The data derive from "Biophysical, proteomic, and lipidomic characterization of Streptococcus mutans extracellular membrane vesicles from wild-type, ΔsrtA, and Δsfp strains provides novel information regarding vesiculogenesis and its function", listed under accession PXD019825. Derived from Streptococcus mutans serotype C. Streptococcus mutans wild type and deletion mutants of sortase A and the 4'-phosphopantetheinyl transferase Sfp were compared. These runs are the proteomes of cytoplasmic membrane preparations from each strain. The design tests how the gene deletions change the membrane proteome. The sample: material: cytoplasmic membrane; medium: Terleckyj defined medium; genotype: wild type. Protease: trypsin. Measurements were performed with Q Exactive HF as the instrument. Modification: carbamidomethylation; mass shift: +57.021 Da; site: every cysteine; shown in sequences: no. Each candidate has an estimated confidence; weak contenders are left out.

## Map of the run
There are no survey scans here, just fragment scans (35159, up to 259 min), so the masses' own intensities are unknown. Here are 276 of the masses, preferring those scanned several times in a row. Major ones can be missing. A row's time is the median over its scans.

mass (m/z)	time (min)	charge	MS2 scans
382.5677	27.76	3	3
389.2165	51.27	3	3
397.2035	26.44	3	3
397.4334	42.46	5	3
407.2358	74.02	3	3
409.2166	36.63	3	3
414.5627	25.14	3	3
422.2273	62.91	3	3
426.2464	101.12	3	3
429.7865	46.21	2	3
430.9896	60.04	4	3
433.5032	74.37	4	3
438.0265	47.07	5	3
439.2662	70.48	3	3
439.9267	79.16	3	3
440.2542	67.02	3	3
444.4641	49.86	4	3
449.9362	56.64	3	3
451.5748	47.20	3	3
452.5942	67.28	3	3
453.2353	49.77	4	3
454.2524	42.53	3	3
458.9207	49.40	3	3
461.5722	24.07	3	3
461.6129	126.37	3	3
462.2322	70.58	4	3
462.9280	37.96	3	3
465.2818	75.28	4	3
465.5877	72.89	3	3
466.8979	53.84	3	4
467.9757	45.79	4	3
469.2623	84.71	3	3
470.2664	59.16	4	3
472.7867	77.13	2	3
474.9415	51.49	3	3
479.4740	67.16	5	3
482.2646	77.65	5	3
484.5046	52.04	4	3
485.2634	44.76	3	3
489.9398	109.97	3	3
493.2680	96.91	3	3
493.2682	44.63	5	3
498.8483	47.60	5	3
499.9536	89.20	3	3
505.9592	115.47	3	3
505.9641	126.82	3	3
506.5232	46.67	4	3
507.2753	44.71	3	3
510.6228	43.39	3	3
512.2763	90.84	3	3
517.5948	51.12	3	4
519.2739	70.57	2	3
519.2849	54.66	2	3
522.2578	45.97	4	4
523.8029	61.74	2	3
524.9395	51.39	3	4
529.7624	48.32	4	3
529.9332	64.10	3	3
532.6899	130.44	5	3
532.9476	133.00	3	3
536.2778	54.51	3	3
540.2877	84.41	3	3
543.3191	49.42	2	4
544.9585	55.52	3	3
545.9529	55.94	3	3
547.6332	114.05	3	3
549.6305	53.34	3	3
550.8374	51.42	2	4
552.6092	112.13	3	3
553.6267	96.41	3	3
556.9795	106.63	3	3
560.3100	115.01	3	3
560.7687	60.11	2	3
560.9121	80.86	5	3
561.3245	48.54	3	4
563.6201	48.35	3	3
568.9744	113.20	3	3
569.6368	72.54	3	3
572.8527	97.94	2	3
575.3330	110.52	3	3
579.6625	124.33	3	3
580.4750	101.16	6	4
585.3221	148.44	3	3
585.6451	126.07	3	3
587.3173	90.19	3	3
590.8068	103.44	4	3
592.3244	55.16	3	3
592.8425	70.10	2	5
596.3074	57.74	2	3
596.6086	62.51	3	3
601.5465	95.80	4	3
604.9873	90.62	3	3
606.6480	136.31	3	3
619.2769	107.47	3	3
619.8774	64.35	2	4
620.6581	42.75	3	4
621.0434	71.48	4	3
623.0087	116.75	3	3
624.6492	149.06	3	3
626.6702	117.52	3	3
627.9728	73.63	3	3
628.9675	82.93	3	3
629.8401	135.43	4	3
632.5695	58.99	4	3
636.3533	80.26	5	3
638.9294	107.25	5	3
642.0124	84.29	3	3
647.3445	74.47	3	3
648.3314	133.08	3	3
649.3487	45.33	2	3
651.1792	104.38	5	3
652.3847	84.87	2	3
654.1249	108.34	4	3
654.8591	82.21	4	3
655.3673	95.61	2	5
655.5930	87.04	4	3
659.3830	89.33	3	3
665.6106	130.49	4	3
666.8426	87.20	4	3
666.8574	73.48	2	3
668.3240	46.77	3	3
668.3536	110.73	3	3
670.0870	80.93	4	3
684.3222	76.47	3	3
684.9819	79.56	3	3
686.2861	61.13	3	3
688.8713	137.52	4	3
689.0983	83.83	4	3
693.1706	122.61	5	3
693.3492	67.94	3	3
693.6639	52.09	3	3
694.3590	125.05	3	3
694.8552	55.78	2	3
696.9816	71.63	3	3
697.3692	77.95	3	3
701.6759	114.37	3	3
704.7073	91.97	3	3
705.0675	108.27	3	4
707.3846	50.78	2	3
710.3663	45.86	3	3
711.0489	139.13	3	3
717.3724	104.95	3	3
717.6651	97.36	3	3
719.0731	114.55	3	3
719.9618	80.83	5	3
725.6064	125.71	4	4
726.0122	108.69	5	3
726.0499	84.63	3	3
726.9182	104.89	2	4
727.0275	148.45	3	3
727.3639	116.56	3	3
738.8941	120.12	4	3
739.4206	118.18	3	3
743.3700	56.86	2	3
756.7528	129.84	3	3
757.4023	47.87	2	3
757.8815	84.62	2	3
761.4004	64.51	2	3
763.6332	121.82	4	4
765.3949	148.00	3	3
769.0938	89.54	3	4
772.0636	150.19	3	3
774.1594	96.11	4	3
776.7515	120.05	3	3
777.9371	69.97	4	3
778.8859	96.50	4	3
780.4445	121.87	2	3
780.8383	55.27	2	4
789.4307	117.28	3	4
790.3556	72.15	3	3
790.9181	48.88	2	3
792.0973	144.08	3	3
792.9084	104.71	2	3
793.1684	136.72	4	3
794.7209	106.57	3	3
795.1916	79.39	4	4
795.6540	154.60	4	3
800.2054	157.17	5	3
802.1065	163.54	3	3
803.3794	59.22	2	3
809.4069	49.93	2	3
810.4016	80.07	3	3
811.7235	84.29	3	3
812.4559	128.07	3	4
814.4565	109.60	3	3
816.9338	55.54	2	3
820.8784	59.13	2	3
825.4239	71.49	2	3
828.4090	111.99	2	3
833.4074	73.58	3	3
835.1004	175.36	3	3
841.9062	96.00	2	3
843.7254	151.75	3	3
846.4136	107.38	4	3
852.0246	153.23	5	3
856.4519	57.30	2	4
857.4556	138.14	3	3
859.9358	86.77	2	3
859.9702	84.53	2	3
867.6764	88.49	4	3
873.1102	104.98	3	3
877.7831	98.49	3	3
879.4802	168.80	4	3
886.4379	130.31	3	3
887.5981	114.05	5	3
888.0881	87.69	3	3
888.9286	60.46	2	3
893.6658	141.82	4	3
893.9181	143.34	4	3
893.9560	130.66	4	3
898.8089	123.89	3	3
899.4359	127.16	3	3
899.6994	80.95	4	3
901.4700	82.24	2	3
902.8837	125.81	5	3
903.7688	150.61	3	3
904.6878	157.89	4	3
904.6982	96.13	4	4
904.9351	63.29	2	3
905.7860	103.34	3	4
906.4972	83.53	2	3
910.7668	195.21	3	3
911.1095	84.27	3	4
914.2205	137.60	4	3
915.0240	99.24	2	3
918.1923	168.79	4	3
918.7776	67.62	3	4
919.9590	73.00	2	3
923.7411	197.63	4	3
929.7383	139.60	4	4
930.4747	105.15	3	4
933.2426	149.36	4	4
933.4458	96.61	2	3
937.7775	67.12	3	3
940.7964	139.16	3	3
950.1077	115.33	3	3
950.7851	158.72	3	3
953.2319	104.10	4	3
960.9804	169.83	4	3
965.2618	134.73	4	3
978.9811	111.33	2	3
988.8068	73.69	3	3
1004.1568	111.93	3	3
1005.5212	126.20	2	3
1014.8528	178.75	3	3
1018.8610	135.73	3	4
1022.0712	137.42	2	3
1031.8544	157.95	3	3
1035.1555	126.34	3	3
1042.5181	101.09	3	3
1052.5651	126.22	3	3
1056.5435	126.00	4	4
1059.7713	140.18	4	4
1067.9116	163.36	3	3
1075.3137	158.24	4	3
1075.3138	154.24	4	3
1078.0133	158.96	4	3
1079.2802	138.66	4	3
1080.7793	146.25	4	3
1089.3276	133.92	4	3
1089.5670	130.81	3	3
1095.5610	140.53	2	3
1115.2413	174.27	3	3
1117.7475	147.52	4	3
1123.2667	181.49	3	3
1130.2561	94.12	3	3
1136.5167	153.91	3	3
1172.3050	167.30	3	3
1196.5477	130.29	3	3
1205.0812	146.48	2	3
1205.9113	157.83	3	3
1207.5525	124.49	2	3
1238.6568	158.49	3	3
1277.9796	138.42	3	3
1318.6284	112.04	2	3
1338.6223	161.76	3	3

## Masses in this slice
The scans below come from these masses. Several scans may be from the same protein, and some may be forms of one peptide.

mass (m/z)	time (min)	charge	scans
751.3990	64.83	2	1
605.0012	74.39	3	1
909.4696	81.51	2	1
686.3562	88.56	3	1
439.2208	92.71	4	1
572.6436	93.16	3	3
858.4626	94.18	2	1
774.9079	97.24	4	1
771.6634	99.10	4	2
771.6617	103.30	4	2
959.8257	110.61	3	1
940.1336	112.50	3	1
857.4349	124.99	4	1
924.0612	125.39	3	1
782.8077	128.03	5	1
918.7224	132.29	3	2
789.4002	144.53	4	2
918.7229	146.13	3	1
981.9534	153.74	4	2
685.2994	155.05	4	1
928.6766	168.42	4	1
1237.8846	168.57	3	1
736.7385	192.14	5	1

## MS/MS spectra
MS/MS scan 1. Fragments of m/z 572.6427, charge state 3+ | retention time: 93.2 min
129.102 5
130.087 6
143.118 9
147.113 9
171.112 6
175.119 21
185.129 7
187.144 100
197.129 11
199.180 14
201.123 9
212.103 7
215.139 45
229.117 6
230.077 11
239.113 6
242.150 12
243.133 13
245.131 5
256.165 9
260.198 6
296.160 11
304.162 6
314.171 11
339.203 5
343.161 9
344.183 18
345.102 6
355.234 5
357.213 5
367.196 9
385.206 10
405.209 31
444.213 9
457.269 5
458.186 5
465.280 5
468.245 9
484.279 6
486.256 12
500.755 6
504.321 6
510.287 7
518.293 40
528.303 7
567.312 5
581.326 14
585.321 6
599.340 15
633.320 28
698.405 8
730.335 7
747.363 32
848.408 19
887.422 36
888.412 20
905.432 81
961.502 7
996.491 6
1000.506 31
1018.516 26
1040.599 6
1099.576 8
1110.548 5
Ions assigned:
143.12	int. AV-CO
171.11	int. AV
175.12	y1
185.13	int. IA
187.14	a2
197.13	b2-H2O
201.12	int. DI-CO
215.14	b2
229.12	int. DI
230.08	int. ND
242.15	int. AAV
243.13	int. LE
256.17	int. IAA
296.16	int. EIA-H2O
304.16	y2
314.17	int. EIA
343.16	int. NDI
344.18	b3
355.23	int. IAAV
385.21	int. EIAA
405.21	y3
444.21	y8-H2O++
457.27	b4
500.76	y9-H2O++
510.29	b5-H2O
518.29	y4
528.30	b5
581.33	b6-H2O
599.34	b6
633.32	y5
698.41	b7
730.34	y6-NH3
747.36	y6
848.41	y7
887.42	y8-H2O
888.41	y8-NH3
905.43	y8
1000.51	y9-H2O
1018.52	y9
1099.58	y10-H2O
Sequence: TLEIAAVLGTNDITER - very strong
From: Phosphoenolpyruvate-protein phosphotransferase (ptsI, P45595)

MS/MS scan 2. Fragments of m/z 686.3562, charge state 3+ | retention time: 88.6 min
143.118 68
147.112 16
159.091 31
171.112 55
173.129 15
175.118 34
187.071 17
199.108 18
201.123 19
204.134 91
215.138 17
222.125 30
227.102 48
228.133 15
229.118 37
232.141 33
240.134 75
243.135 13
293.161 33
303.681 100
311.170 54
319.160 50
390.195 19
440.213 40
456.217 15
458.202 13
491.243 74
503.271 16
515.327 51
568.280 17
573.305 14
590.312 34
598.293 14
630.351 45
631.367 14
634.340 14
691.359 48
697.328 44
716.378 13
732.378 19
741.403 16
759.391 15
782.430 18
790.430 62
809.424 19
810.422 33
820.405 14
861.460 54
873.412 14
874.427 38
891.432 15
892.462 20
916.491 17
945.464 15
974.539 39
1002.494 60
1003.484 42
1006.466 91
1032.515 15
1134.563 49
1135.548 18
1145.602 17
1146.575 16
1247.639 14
Ions assigned:
147.11	y1
159.09	W immonium
173.13	int. TV-CO
187.07	int. DA
201.12	int. TV
204.13	y2
222.13	b2-H2O
240.13	b2
293.16	b3-H2O
311.17	b3
319.16	y3
390.20	y4
440.21	b4
458.20	int. AEWA
491.24	y5
590.31	y6
691.36	y7
697.33	b6
809.42	y15++
820.41	y8
891.43	y9
1006.47	y10
1134.56	y11
1247.64	y12
Sequence: [-17.0265]-QKAEWALLKDAETVTADGK - very strong
From: Phosphoenolpyruvate-protein phosphotransferase (ptsI, P45595)

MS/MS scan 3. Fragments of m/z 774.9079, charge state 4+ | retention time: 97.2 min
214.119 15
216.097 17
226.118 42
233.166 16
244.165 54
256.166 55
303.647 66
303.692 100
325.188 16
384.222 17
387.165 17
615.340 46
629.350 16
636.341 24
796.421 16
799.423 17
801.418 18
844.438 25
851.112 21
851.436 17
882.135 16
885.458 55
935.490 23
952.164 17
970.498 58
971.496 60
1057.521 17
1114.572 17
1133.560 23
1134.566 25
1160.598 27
Ions assigned:
244.17	y2
256.17	int. LAA
384.22	y4-H2O
387.17	b3
799.42	y15++
885.46	y17++
1134.57	y22-NH3++
Sequence: AEWALLKDAETVTADGKHFELAANIGTPK - weak
From: Phosphoenolpyruvate-protein phosphotransferase (ptsI, P45595), if the peptide is right

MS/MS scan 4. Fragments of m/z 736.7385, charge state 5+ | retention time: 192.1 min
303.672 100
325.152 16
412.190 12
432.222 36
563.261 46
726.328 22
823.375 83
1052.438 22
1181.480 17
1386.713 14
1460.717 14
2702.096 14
Ions assigned:
325.15	b3-H2O
412.19	y6++
432.22	y3
563.26	y4
726.33	y5
823.38	y6
1052.44	y8
1181.48	y9
Sequence: EVNAESALKEVTDMFVTLFENMEDNPYMQER - weak
From: Phosphoenolpyruvate-protein phosphotransferase (ptsI, P45595), if the peptide is right

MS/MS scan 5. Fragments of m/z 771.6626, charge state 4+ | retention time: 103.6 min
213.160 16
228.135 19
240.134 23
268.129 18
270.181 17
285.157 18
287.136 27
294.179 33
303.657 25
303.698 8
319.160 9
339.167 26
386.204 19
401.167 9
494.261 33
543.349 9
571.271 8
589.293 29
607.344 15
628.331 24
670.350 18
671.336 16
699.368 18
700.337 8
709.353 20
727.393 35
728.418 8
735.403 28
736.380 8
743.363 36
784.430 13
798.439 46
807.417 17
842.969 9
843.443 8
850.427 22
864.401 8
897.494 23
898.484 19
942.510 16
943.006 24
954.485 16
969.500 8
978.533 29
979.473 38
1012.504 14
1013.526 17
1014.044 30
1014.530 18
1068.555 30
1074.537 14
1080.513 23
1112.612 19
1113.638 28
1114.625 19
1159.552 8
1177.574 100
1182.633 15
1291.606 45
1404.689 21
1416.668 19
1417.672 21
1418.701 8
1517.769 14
Ions assigned:
213.16	int. IV
228.14	int. QV
270.18	int. VAV
285.16	int. AVN
287.14	int. TGQ
294.18	y2
386.20	int. NGIT
401.17	int. N[+0.9840]GDI
494.26	y4
589.29	y10++
607.34	y5
628.33	b6
727.39	b7
735.40	y6
798.44	b8
850.43	y7
897.49	b9
943.01	y17-H2O++
979.47	y8
1068.56	b11
1080.51	y9
1159.55	y10-H2O
1177.57	y10
1291.61	y11
1404.69	y12
1517.77	y13
Sequence: VKN[+0.9840]GDIVAVNGITGQVIINPTEDQIAEFK - strong
From: Phosphoenolpyruvate-protein phosphotransferase (ptsI, P45595)

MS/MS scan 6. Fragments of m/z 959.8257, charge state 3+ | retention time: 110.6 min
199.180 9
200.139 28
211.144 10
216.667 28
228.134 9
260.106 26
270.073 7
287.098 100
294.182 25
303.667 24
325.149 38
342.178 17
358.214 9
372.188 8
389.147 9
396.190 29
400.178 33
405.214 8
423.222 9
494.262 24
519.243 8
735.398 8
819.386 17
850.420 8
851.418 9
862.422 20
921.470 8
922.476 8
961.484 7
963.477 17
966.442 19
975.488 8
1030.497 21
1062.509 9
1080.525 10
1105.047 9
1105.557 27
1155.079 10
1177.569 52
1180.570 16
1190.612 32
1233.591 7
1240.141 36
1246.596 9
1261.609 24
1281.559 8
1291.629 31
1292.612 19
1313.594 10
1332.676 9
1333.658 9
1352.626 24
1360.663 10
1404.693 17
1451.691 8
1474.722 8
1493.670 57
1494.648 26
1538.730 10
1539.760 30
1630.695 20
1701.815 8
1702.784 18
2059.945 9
Ions assigned: no assignments
Sequence: not identified

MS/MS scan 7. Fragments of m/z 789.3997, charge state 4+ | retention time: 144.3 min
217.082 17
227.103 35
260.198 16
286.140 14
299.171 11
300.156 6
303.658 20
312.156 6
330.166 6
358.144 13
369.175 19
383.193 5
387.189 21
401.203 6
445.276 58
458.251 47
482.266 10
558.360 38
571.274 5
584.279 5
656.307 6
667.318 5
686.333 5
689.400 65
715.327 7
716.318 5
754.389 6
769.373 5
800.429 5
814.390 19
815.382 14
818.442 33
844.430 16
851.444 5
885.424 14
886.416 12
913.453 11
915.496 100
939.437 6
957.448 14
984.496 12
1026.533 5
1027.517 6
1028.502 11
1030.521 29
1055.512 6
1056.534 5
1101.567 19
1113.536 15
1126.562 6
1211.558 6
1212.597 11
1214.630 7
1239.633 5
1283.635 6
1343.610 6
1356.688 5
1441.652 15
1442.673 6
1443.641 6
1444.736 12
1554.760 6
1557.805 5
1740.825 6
Ions assigned:
217.08	int. DT
227.10	int. PE
260.20	y2
286.14	b3
299.17	int. IGQ
300.16	int. LGE
312.16	int. DTL-H2O
330.17	int. DTL
358.14	int. PEM
369.18	b4-H2O
387.19	b4
401.20	int. TLGE
445.28	y4
458.25	y8++
482.27	b5-H2O
558.36	y5
656.31	int. PEMIGQ
686.33	b7
689.40	y6
800.43	y7-H2O
815.38	b8
818.44	y7
886.42	b9
915.50	y8
939.44	b10-H2O
957.45	b10
1027.52	b20++
1028.50	b11
1030.52	y9
1101.57	y10
1126.56	y21-NH3++
1214.63	y11
1442.67	b15-H2O
1444.74	y13
Sequence: AVDTLGEEAAAVFDAHLMVLADPEMIGQIK - very strong
From: Phosphoenolpyruvate-protein phosphotransferase (ptsI, P45595)

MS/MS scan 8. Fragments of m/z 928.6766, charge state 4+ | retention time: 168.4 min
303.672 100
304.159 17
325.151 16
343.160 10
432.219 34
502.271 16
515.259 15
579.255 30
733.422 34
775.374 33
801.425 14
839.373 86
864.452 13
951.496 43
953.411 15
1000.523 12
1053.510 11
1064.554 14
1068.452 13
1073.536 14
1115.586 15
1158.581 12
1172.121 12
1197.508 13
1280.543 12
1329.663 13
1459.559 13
Ions assigned:
304.16	y2
325.15	b3-H2O
343.16	b3
432.22	y3
515.26	y4-CH4SO
579.26	y4
775.37	y6-CH4SO
839.37	y6
953.41	y7
1053.51	b10-H2O
Sequence: EVNAESALKEVTDMFVTLFENM[+15.9949]EDNPYM[+15.9949]QER - very weak; else EVNAESALKEVTDM[+15.9949]FVTLFENMEDNPYM[+15.9949]QER - very weak
Too few site-determining ions to place the modification firmly.
From: Phosphoenolpyruvate-protein phosphotransferase (ptsI, P45595), if the peptide is right

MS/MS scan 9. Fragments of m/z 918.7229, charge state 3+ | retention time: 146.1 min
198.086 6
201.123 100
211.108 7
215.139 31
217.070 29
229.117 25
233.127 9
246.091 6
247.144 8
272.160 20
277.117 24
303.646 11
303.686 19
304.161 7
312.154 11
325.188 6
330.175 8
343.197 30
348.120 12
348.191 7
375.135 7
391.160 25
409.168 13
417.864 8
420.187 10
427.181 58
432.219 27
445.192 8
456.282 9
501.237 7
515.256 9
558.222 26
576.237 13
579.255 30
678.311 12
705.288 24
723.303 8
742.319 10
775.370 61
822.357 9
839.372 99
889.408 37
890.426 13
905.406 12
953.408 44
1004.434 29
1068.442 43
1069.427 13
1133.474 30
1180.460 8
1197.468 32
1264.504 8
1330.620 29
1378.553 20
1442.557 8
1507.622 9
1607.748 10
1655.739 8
Ions assigned:
201.12	a2
211.11	b2-H2O
215.14	int. TL
229.12	b2
246.09	int. NM
247.14	int. FV
277.12	int. FE
304.16	y2
312.15	b3-H2O
348.12	int. TDM
348.19	int. FVT
375.14	int. ENM
391.16	int. FEN
420.19	y6++
427.18	b4-H2O
432.22	y3
445.19	b4
515.26	y4-CH4SO
558.22	b5-H2O
576.24	b5
579.26	y4
705.29	b6-H2O
723.30	b6
742.32	y5
775.37	y6-CH4SO
822.36	b7
839.37	y6
905.41	b8-H2O
953.41	y7
1068.44	y8
1180.46	y9-NH3
1197.47	y9
1442.56	y11
Sequence: EVTDMFVTLFENMEDNPYM[+15.9949]QER - strong
From: Phosphoenolpyruvate-protein phosphotransferase (ptsI, P45595)

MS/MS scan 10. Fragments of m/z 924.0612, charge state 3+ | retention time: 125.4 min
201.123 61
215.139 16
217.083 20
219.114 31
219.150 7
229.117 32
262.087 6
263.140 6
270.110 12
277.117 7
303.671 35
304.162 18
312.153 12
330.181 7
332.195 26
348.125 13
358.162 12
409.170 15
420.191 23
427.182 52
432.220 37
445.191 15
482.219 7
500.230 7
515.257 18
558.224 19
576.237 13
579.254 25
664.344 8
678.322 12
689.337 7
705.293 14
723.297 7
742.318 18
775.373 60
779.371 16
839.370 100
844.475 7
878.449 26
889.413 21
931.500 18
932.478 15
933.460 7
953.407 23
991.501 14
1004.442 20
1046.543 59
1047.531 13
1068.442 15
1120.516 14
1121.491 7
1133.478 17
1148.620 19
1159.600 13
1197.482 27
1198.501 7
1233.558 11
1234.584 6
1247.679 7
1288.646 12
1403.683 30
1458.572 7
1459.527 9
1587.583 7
Against scan 9, the neutral mass is about 16.01 Da heavier. Recurring here: scan 9's y3, y4, y5, y6, y6++, y7, y8 and y9. Moved by the same mass: scan 9's y11 to 1458.57.
Ions assigned:
201.12	a2
215.14	int. TL
217.08	int. TD
229.12	b2
262.09	int. NM[+15.9949]
277.12	int. FE
304.16	y2
312.15	b3-H2O
348.13	int. TDM
420.19	y6++
427.18	b4-H2O
432.22	y3
445.19	b4
515.26	y4-CH4SO
558.22	b5-H2O
576.24	b5
579.25	y4
678.32	y5-CH4SO
705.29	b6-H2O
723.30	b6
742.32	y5
775.37	y6-CH4SO
839.37	y6
889.41	y7-CH4SO
953.41	y7
1004.44	y8-CH4SO
1068.44	y8
1133.48	y9-CH4SO
1197.48	y9
1458.57	y11
1587.58	y12
Sequence: EVTDMFVTLFENM[+15.9949]EDNPYM[+15.9949]QER - very strong
From: Phosphoenolpyruvate-protein phosphotransferase (ptsI, P45595)

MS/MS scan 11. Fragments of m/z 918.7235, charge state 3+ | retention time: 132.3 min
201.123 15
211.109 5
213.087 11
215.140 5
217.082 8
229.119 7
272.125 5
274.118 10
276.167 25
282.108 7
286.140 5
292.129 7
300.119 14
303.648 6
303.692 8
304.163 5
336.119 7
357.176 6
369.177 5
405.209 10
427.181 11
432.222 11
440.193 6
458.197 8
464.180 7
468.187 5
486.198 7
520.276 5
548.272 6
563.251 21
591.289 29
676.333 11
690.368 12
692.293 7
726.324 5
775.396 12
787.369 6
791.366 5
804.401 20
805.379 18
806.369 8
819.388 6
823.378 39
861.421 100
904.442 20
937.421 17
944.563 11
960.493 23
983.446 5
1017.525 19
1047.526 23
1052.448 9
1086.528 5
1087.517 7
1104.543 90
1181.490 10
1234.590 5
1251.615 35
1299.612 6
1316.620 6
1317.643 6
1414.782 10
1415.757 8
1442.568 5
Same precursor as scan 9, but 14 min earlier. A modification may sit on another residue here, which would move the fragments between the two sites. Shared peaks include that scan's b2, y2, y3 and y11.
Ions assigned:
201.12	a2
211.11	b2-H2O
229.12	b2
304.16	y2
427.18	b4-H2O
432.22	y3
726.32	y5
823.38	y6
937.42	y7
1052.45	y8
1181.49	y9
1442.57	y11
Sequence: EVTDMFVTLFENM[+15.9949]EDNPYMQER - strong; else EVTDM[+15.9949]FVTLFENMEDNPYMQER - very weak
Too few site-determining ions to place the modification firmly.
From: Phosphoenolpyruvate-protein phosphotransferase (ptsI, P45595)
Likely interfering peptide: IVDGYQVELPDSWFGSVGNVWETR, charge 3, m/z 918.44; its peaks: y2 276.17, y3 405.21, b5 548.27, y4 591.29, b6 676.33, b7 775.40, y6 804.40, y7 861.42, b8 904.44, y8 960.49, b9 1017.53, y9 1047.53, y10 1104.54, y11 1251.62

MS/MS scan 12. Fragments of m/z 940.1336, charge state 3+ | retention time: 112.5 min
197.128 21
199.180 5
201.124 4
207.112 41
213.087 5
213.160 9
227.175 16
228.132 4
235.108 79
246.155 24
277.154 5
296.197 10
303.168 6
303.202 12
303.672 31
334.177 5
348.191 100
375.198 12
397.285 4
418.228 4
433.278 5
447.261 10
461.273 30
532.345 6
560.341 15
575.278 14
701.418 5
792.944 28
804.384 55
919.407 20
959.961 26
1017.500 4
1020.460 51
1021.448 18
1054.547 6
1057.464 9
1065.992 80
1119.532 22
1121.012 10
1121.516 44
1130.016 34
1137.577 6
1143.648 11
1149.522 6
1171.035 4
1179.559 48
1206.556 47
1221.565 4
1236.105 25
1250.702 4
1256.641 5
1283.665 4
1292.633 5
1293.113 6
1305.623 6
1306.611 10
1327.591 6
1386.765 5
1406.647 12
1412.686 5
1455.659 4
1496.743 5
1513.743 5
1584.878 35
Ions assigned:
199.18	int. LL-CO
201.12	int. TV
207.11	a2
213.09	int. PD
213.16	int. LV
227.18	int. LL
228.13	int. VQ
235.11	b2
246.16	y2
277.15	int. YL
348.19	b3
375.20	y3
433.28	a4
461.27	b4
532.35	a5
560.34	b5
575.28	y5
804.38	y7
919.41	y8
959.96	y17++
1020.46	y9
1057.46	y19-NH3++
1065.99	y19++
1119.53	y10
1121.01	y20-H2O++
1121.52	y20-NH3++
1130.02	y20++
1171.04	y21-NH3++
1179.56	y21++
1206.56	y11
1236.11	y22++
1292.63	y23++
1305.62	y12
1412.69	b12
1496.74	b13-NH3
1513.74	b13
Sequence: AYLLVQPDLTFETVSVTDTQAEEAR and a sodium ion in place of a proton (+21.982 Da), position not fixed by the fragments - strong
From: Phosphoenolpyruvate-protein phosphotransferase (ptsI, P45595)

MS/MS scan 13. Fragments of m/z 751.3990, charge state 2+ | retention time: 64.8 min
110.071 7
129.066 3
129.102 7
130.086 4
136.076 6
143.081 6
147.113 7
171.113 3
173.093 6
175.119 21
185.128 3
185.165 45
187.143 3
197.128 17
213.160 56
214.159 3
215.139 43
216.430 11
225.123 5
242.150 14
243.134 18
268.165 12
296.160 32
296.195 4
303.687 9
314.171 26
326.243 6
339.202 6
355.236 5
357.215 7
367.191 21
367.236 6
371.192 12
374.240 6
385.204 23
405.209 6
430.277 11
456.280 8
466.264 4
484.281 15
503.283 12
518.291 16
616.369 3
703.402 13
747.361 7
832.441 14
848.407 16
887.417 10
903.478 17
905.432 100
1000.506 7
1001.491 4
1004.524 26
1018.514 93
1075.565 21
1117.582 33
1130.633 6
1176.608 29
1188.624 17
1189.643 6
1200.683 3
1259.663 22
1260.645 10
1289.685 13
Against scan 1, the neutral mass is about 214.12 Da lighter. Shared peaks include that scan's y1, y3, y4, y6, y7, y8 and y9. Moved by the same mass: that scan's b7 to 484.28 (b5 here).
Ions assigned:
143.08	int. AA
171.11	int. AV
175.12	y1
185.13	int. IA
185.17	int. VL-CO
213.16	int. VL
215.14	a2
225.12	b2-H2O
242.15	int. AAV
243.13	b2
296.16	b3-H2O
314.17	b3
355.24	int. IAAV
357.22	a4
385.20	b4
405.21	y3
456.28	a5
466.26	b5-H2O
484.28	b5
518.29	y4
747.36	y6
848.41	y7
887.42	y8-H2O
905.43	y8
1000.51	y9-H2O
1001.49	y9-NH3
1018.51	y9
1117.58	y10
1188.62	y11
1259.66	y12
Sequence: EIAAVLGTNDITER - very strong
From: Phosphoenolpyruvate-protein phosphotransferase (ptsI, P45595)

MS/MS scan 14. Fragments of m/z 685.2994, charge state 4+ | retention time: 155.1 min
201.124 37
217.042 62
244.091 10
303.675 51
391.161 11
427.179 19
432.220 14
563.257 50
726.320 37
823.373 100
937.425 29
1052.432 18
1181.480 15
Relative to scan 9, the neutral mass is about 15.98 Da lighter. The peaks in common include scan 9's y3. Shifted by that mass: that scan's y7 to 937.43, y9 to 1181.48.
Ions assigned:
201.12	a2
244.09	int. EN
391.16	int. FEN
427.18	b4-H2O
432.22	y3
563.26	y4
726.32	y5
823.37	y6
937.43	y7
1052.43	y8
1181.48	y9
Sequence: EVTDMFVTLFENMEDNPYMQER - strong
From: Phosphoenolpyruvate-protein phosphotransferase (ptsI, P45595)

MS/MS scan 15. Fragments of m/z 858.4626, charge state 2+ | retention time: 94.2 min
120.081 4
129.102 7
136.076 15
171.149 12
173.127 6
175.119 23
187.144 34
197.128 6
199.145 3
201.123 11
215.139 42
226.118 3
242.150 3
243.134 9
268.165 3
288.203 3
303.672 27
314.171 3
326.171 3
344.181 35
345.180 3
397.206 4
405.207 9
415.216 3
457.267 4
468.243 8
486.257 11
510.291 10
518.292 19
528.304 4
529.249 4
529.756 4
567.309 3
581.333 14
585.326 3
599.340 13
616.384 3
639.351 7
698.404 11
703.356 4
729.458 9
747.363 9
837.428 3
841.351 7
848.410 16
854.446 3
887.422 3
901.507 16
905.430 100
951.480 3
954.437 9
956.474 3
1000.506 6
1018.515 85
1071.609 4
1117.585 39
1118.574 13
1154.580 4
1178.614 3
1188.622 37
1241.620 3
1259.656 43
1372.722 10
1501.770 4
Same neutral mass as scan 1, at another charge. Shared peaks include scan 1's b7, y1, y3, y4, y6, y7, y8 and y9.
Ions assigned:
175.12	y1
187.14	a2
197.13	b2-H2O
215.14	b2
242.15	int. AAV
243.13	int. LE
314.17	int. EIA
326.17	b3-H2O
344.18	b3
405.21	y3
457.27	b4
510.29	b5-H2O
518.29	y4
528.30	b5
581.33	b6-H2O
599.34	b6
698.40	b7
747.36	y6
848.41	y7
887.42	y8-H2O
905.43	y8
1000.51	y9-H2O
1018.52	y9
1117.59	y10
1188.62	y11
1259.66	y12
1501.77	y14
Sequence: TLEIAAVLGTNDITER - very strong
From: Phosphoenolpyruvate-protein phosphotransferase (ptsI, P45595)

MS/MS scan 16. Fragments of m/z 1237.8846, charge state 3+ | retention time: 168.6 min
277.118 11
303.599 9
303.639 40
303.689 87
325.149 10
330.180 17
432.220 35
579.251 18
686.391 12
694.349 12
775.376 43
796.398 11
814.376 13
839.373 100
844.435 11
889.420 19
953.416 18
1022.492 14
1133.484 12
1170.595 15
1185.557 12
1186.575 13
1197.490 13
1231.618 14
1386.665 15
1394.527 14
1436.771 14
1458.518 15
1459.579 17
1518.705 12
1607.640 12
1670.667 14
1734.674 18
Relative to scan 10, this peptide measures about 941.47 Da heavier. Shared peaks include that scan's y3, y4, y6, y7 and y9. Shifted by that mass: that scan's b2 to 1170.60 (b11 here), b4 to 1386.67 (b13 here).
Ions assigned:
325.15	b3-H2O
432.22	y3
579.25	y4
775.38	y6-CH4SO
796.40	b8-H2O
839.37	y6
889.42	y7-CH4SO
953.42	y7
1133.48	y9-CH4SO
1170.60	b11
1197.49	y9
1386.67	b13
1670.67	y13-CH4SO
1734.67	y13
Sequence: EVNAESALKEVTDMFVTLFENM[+15.9949]EDNPYM[+15.9949]QER - strong
From: Phosphoenolpyruvate-protein phosphotransferase (ptsI, P45595)

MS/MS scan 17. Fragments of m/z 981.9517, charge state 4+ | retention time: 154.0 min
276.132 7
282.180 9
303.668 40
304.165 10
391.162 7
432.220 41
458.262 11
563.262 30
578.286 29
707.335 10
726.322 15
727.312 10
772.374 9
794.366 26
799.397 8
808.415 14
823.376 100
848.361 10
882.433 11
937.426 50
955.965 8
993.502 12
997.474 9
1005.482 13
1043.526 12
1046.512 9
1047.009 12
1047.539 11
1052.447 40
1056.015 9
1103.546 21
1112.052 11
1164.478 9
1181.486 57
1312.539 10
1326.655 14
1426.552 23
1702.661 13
Compared with scan 11, this peptide measures about 1170.63 Da heavier. The peaks in common include that scan's y2, y3, y5, y6, y7, y8 and y9.
Ions assigned:
304.17	y2
391.16	int. FEN
432.22	y3
458.26	b4
563.26	y4
726.32	y5
772.37	b7
799.40	b15-H2O++
808.42	b15++
823.38	y6
937.43	y7
1043.53	b10
1046.51	b19-H2O++
1047.01	b19-NH3++
1052.45	y8
1103.55	b20-NH3++
1112.05	b20++
1164.48	y9-NH3
1181.49	y9
1312.54	y10
1426.55	y11
1702.66	y13
Sequence: TKEVNAESALKEVTDM[+15.9949]FVTLFENMEDNPYMQER - strong
From: Phosphoenolpyruvate-protein phosphotransferase (ptsI, P45595)

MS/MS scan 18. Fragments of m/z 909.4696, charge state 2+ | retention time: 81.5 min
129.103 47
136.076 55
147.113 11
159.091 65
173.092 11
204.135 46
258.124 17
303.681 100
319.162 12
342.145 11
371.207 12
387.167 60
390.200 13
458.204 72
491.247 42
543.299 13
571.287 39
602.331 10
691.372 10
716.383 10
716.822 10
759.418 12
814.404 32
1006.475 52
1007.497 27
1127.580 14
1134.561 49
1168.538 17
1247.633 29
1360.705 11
Compared with scan 2, this peptide measures about 239.12 Da lighter. Recurring here: scan 2's y2, y3, y4, y5, y7, y10, y11 and y12. Moved by the same mass: scan 2's b6 to 458.20 (b4 here).
Ions assigned:
129.10	y1-H2O
147.11	y1
159.09	W immonium
173.09	a2
204.14	y2
258.12	int. WA
319.16	y3
371.21	int. WAL
387.17	b3
390.20	y4
458.20	b4
491.25	y5
571.29	b5
691.37	y7
716.38	y14++
1006.48	y10
1127.58	b10
1134.56	y11
1247.63	y12
1360.71	y13
Sequence: AEWALLKDAETVTADGK - very strong
From: Phosphoenolpyruvate-protein phosphotransferase (ptsI, P45595)

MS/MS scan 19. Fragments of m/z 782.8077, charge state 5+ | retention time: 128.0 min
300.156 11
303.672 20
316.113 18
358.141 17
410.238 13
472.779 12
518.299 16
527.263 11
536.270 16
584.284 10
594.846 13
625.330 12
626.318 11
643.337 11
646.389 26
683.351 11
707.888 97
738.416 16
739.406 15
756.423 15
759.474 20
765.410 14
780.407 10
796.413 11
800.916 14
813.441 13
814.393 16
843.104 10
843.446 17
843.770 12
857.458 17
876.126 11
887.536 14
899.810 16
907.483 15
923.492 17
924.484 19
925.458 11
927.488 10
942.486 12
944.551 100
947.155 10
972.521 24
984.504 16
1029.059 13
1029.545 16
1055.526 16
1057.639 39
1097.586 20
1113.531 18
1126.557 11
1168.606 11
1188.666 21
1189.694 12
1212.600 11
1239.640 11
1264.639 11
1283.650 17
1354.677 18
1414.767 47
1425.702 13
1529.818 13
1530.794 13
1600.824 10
Ions assigned:
300.16	int. LGE
316.11	int. GEE
358.14	int. PEM
410.24	b4-NH3
472.78	y8++
518.30	y4
527.26	b10-H2O++
536.27	b10++
594.85	y10++
625.33	b6-H2O
626.32	b6-NH3
643.34	b6
646.39	y5
683.35	b14-H2O++
707.89	y12++
738.42	b7-H2O
739.41	b7-NH3
756.42	b7
759.47	y6
765.41	y13++
796.41	b8-NH3
800.92	y14++
813.44	b8
814.39	b16-H2O++
843.10	y22+++
843.45	y22+++ isotope
857.46	y15++
876.13	y23+++
887.54	y7
899.81	y24+++
923.49	y25+++
924.48	b9-H2O
925.46	b9-NH3
942.49	b9
944.55	y8
947.16	y26+++
972.52	y17++
1029.06	y18++
1057.64	y9
1097.59	y19++
1188.67	y10
1239.64	b24-H2O++
1414.77	y12
1529.82	y13
1530.79	b15
1600.82	y14
Sequence: QKAVDTLGEEAAAVFDAHLMVLADPEMIGQIKETIR - very strong
From: Phosphoenolpyruvate-protein phosphotransferase (ptsI, P45595)

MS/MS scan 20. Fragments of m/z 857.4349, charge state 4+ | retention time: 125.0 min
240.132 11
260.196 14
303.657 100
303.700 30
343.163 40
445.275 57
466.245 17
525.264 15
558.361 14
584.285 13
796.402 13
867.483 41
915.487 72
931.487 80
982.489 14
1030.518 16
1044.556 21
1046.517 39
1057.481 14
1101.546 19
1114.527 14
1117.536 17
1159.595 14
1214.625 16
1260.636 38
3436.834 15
Ions assigned:
240.13	b2-NH3
260.20	y2
445.28	y4
525.26	b5-NH3
558.36	y5
796.40	b8-NH3
915.49	y8
1030.52	y9
1101.55	y10
1214.63	y11
Sequence: QKAVDTLGEEAAAVFDAHLM[+15.9949]VLADPEMIGQIK - very weak; else QKAVDTLGEEAAAVFDAHLMVLADPEM[+15.9949]IGQIK - very weak
Too few site-determining ions to place the modification firmly.
From: Phosphoenolpyruvate-protein phosphotransferase (ptsI, P45595), if the peptide is right

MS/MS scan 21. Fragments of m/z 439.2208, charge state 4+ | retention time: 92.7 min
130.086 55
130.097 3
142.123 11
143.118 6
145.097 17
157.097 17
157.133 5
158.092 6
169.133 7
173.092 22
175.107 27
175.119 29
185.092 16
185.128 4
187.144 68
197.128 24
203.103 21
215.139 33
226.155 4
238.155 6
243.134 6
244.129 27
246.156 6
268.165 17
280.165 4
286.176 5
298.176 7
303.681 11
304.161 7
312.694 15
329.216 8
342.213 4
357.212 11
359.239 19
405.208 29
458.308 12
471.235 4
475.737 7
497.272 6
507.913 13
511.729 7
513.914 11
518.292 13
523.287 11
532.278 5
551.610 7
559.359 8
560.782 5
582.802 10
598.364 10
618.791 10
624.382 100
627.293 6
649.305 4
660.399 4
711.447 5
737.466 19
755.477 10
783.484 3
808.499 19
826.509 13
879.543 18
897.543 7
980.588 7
Ions assigned:
158.09	y1-NH3
175.12	y1
187.14	a2
197.13	b2-H2O
215.14	b2
304.16	y2
405.21	y3
518.29	y4
649.31	y12++
Sequence: TLEIAAVLGTNDITER + a calcium ion in place of two protons (+37.947 Da) (site open) - weak
From: Phosphoenolpyruvate-protein phosphotransferase (ptsI, P45595), if the peptide is right

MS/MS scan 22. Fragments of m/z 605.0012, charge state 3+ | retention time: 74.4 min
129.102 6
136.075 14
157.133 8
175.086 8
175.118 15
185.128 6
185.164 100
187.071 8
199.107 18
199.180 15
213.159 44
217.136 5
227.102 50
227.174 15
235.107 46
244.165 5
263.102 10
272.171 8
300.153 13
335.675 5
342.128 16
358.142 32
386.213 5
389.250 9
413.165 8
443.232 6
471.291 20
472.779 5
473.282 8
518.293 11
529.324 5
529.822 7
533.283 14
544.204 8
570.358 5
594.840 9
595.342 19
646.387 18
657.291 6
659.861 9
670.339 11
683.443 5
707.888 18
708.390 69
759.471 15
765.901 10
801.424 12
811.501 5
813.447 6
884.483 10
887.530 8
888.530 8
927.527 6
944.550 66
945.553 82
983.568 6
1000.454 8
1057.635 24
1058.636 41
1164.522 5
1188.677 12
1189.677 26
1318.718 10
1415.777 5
Against scan 19, the neutral mass is about 2097.02 Da lighter. The peaks in common include scan 19's y6, y7, y8, y8++, y9, y10, y10++ and y12++.
Ions assigned:
175.12	y1
185.16	a2
213.16	b2
300.15	int. LAD
342.13	int. DPE
358.14	int. PEM
389.25	y3
413.17	int. ADPE
472.78	y8++
518.29	y4
529.32	y9++
594.84	y10++
646.39	y5
707.89	y12++
759.47	y6
887.53	y7
888.53	y7 isotope
927.53	y8-NH3
944.55	y8
1057.64	y9
1188.68	y10
Sequence: VLADPEMIGQIKETIR - very strong
From: Phosphoenolpyruvate-protein phosphotransferase (ptsI, P45595)

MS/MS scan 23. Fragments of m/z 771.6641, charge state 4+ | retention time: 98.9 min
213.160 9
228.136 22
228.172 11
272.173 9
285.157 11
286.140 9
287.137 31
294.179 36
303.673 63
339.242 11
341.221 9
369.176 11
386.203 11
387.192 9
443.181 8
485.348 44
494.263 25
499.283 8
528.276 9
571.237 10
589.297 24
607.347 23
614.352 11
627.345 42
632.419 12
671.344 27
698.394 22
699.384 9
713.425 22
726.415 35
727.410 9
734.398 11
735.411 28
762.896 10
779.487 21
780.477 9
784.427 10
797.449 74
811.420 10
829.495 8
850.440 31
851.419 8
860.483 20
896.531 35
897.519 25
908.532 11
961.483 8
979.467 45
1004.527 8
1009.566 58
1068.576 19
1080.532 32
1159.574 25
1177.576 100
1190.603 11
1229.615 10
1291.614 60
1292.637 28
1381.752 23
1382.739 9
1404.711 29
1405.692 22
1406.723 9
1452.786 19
Same precursor as scan 5, but 5 min earlier. A modification may sit on another residue here, which would move the fragments between the two sites. Shared peaks include scan 5's y6, y7, y8, y9, y10, y10++, y11 and y12.
Ions assigned:
213.16	int. IV
228.14	int. QV
228.17	b2
285.16	int. GQV
286.14	int. GDI
287.14	int. TGQ
294.18	y2
341.22	int. QVI
386.20	int. TGQV
387.19	int. N[+0.9840]GIT
443.18	int. PTED
494.26	y4
571.24	int. PTEDQ
589.30	y10++
607.35	y5
627.35	b6
726.42	b7
734.40	b15++
735.41	y6
797.45	b8
850.44	y7
896.53	b9
961.48	y8-H2O
979.47	y8
1068.58	b11
1080.53	y9
1159.57	y10-H2O
1177.58	y10
1291.61	y11
1404.71	y12
Sequence: VKNGDIVAVN[+0.9840]GITGQVIINPTEDQIAEFK - strong
From: Phosphoenolpyruvate-protein phosphotransferase (ptsI, P45595)

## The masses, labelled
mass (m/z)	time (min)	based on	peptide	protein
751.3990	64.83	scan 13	EIAAVLGTNDITER	ptsI
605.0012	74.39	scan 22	VLADPEMIGQIKETIR	ptsI
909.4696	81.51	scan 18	AEWALLKDAETVTADGK	ptsI
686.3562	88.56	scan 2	[-17.0265]-QKAEWALLKDAETVTADGK	ptsI
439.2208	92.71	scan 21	TLEIAAVLGTNDITER, carrying a calcium ion in place of two protons (+37.947 Da) at an undetermined site (only a guess)	ptsI, if the peptide is right
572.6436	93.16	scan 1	TLEIAAVLGTNDITER	ptsI
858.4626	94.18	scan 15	TLEIAAVLGTNDITER	ptsI
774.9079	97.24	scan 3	AEWALLKDAETVTADGKHFELAANIGTPK (uncertain)	ptsI, if the peptide is right
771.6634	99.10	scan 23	VKNGDIVAVN[+0.9840]GITGQVIINPTEDQIAEFK	ptsI
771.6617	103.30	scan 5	VKN[+0.9840]GDIVAVNGITGQVIINPTEDQIAEFK	ptsI
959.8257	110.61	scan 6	not assigned	-
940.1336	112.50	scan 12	AYLLVQPDLTFETVSVTDTQAEEAR, carrying a sodium ion in place of a proton (+21.982 Da) at an undetermined site	ptsI
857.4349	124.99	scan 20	QKAVDTLGEEAAAVFDAHLM[+15.9949]VLADPEMIGQIK (only a guess)	ptsI, if the peptide is right
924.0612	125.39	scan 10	EVTDMFVTLFENM[+15.9949]EDNPYM[+15.9949]QER	ptsI
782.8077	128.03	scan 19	QKAVDTLGEEAAAVFDAHLMVLADPEMIGQIKETIR	ptsI
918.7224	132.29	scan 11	EVTDMFVTLFENM[+15.9949]EDNPYMQER (site uncertain)	ptsI
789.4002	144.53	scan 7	AVDTLGEEAAAVFDAHLMVLADPEMIGQIK	ptsI
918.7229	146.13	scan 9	EVTDMFVTLFENMEDNPYM[+15.9949]QER	ptsI
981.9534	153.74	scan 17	TKEVNAESALKEVTDM[+15.9949]FVTLFENMEDNPYMQER	ptsI
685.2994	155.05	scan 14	EVTDMFVTLFENMEDNPYMQER	ptsI
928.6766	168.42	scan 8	EVNAESALKEVTDMFVTLFENM[+15.9949]EDNPYM[+15.9949]QER (only a guess)	ptsI, if the peptide is right
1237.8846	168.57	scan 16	EVNAESALKEVTDMFVTLFENM[+15.9949]EDNPYM[+15.9949]QER	ptsI
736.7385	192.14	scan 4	EVNAESALKEVTDMFVTLFENMEDNPYMQER (uncertain)	ptsI, if the peptide is right

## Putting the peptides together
- Scans 1, 2, 5, 7, 9, 10, 11, 12, 13, 14, 15, 16, 17, 18, 19, 22 and 23: 12 peptides of Phosphoenolpyruvate-protein phosphotransferase (ptsI, P45595). These scans cover residues 19-43, 60-128, 198-242 and 251-269 of its 577 residues. Scans 3, 4, 8, 20 and 21 may belong here too.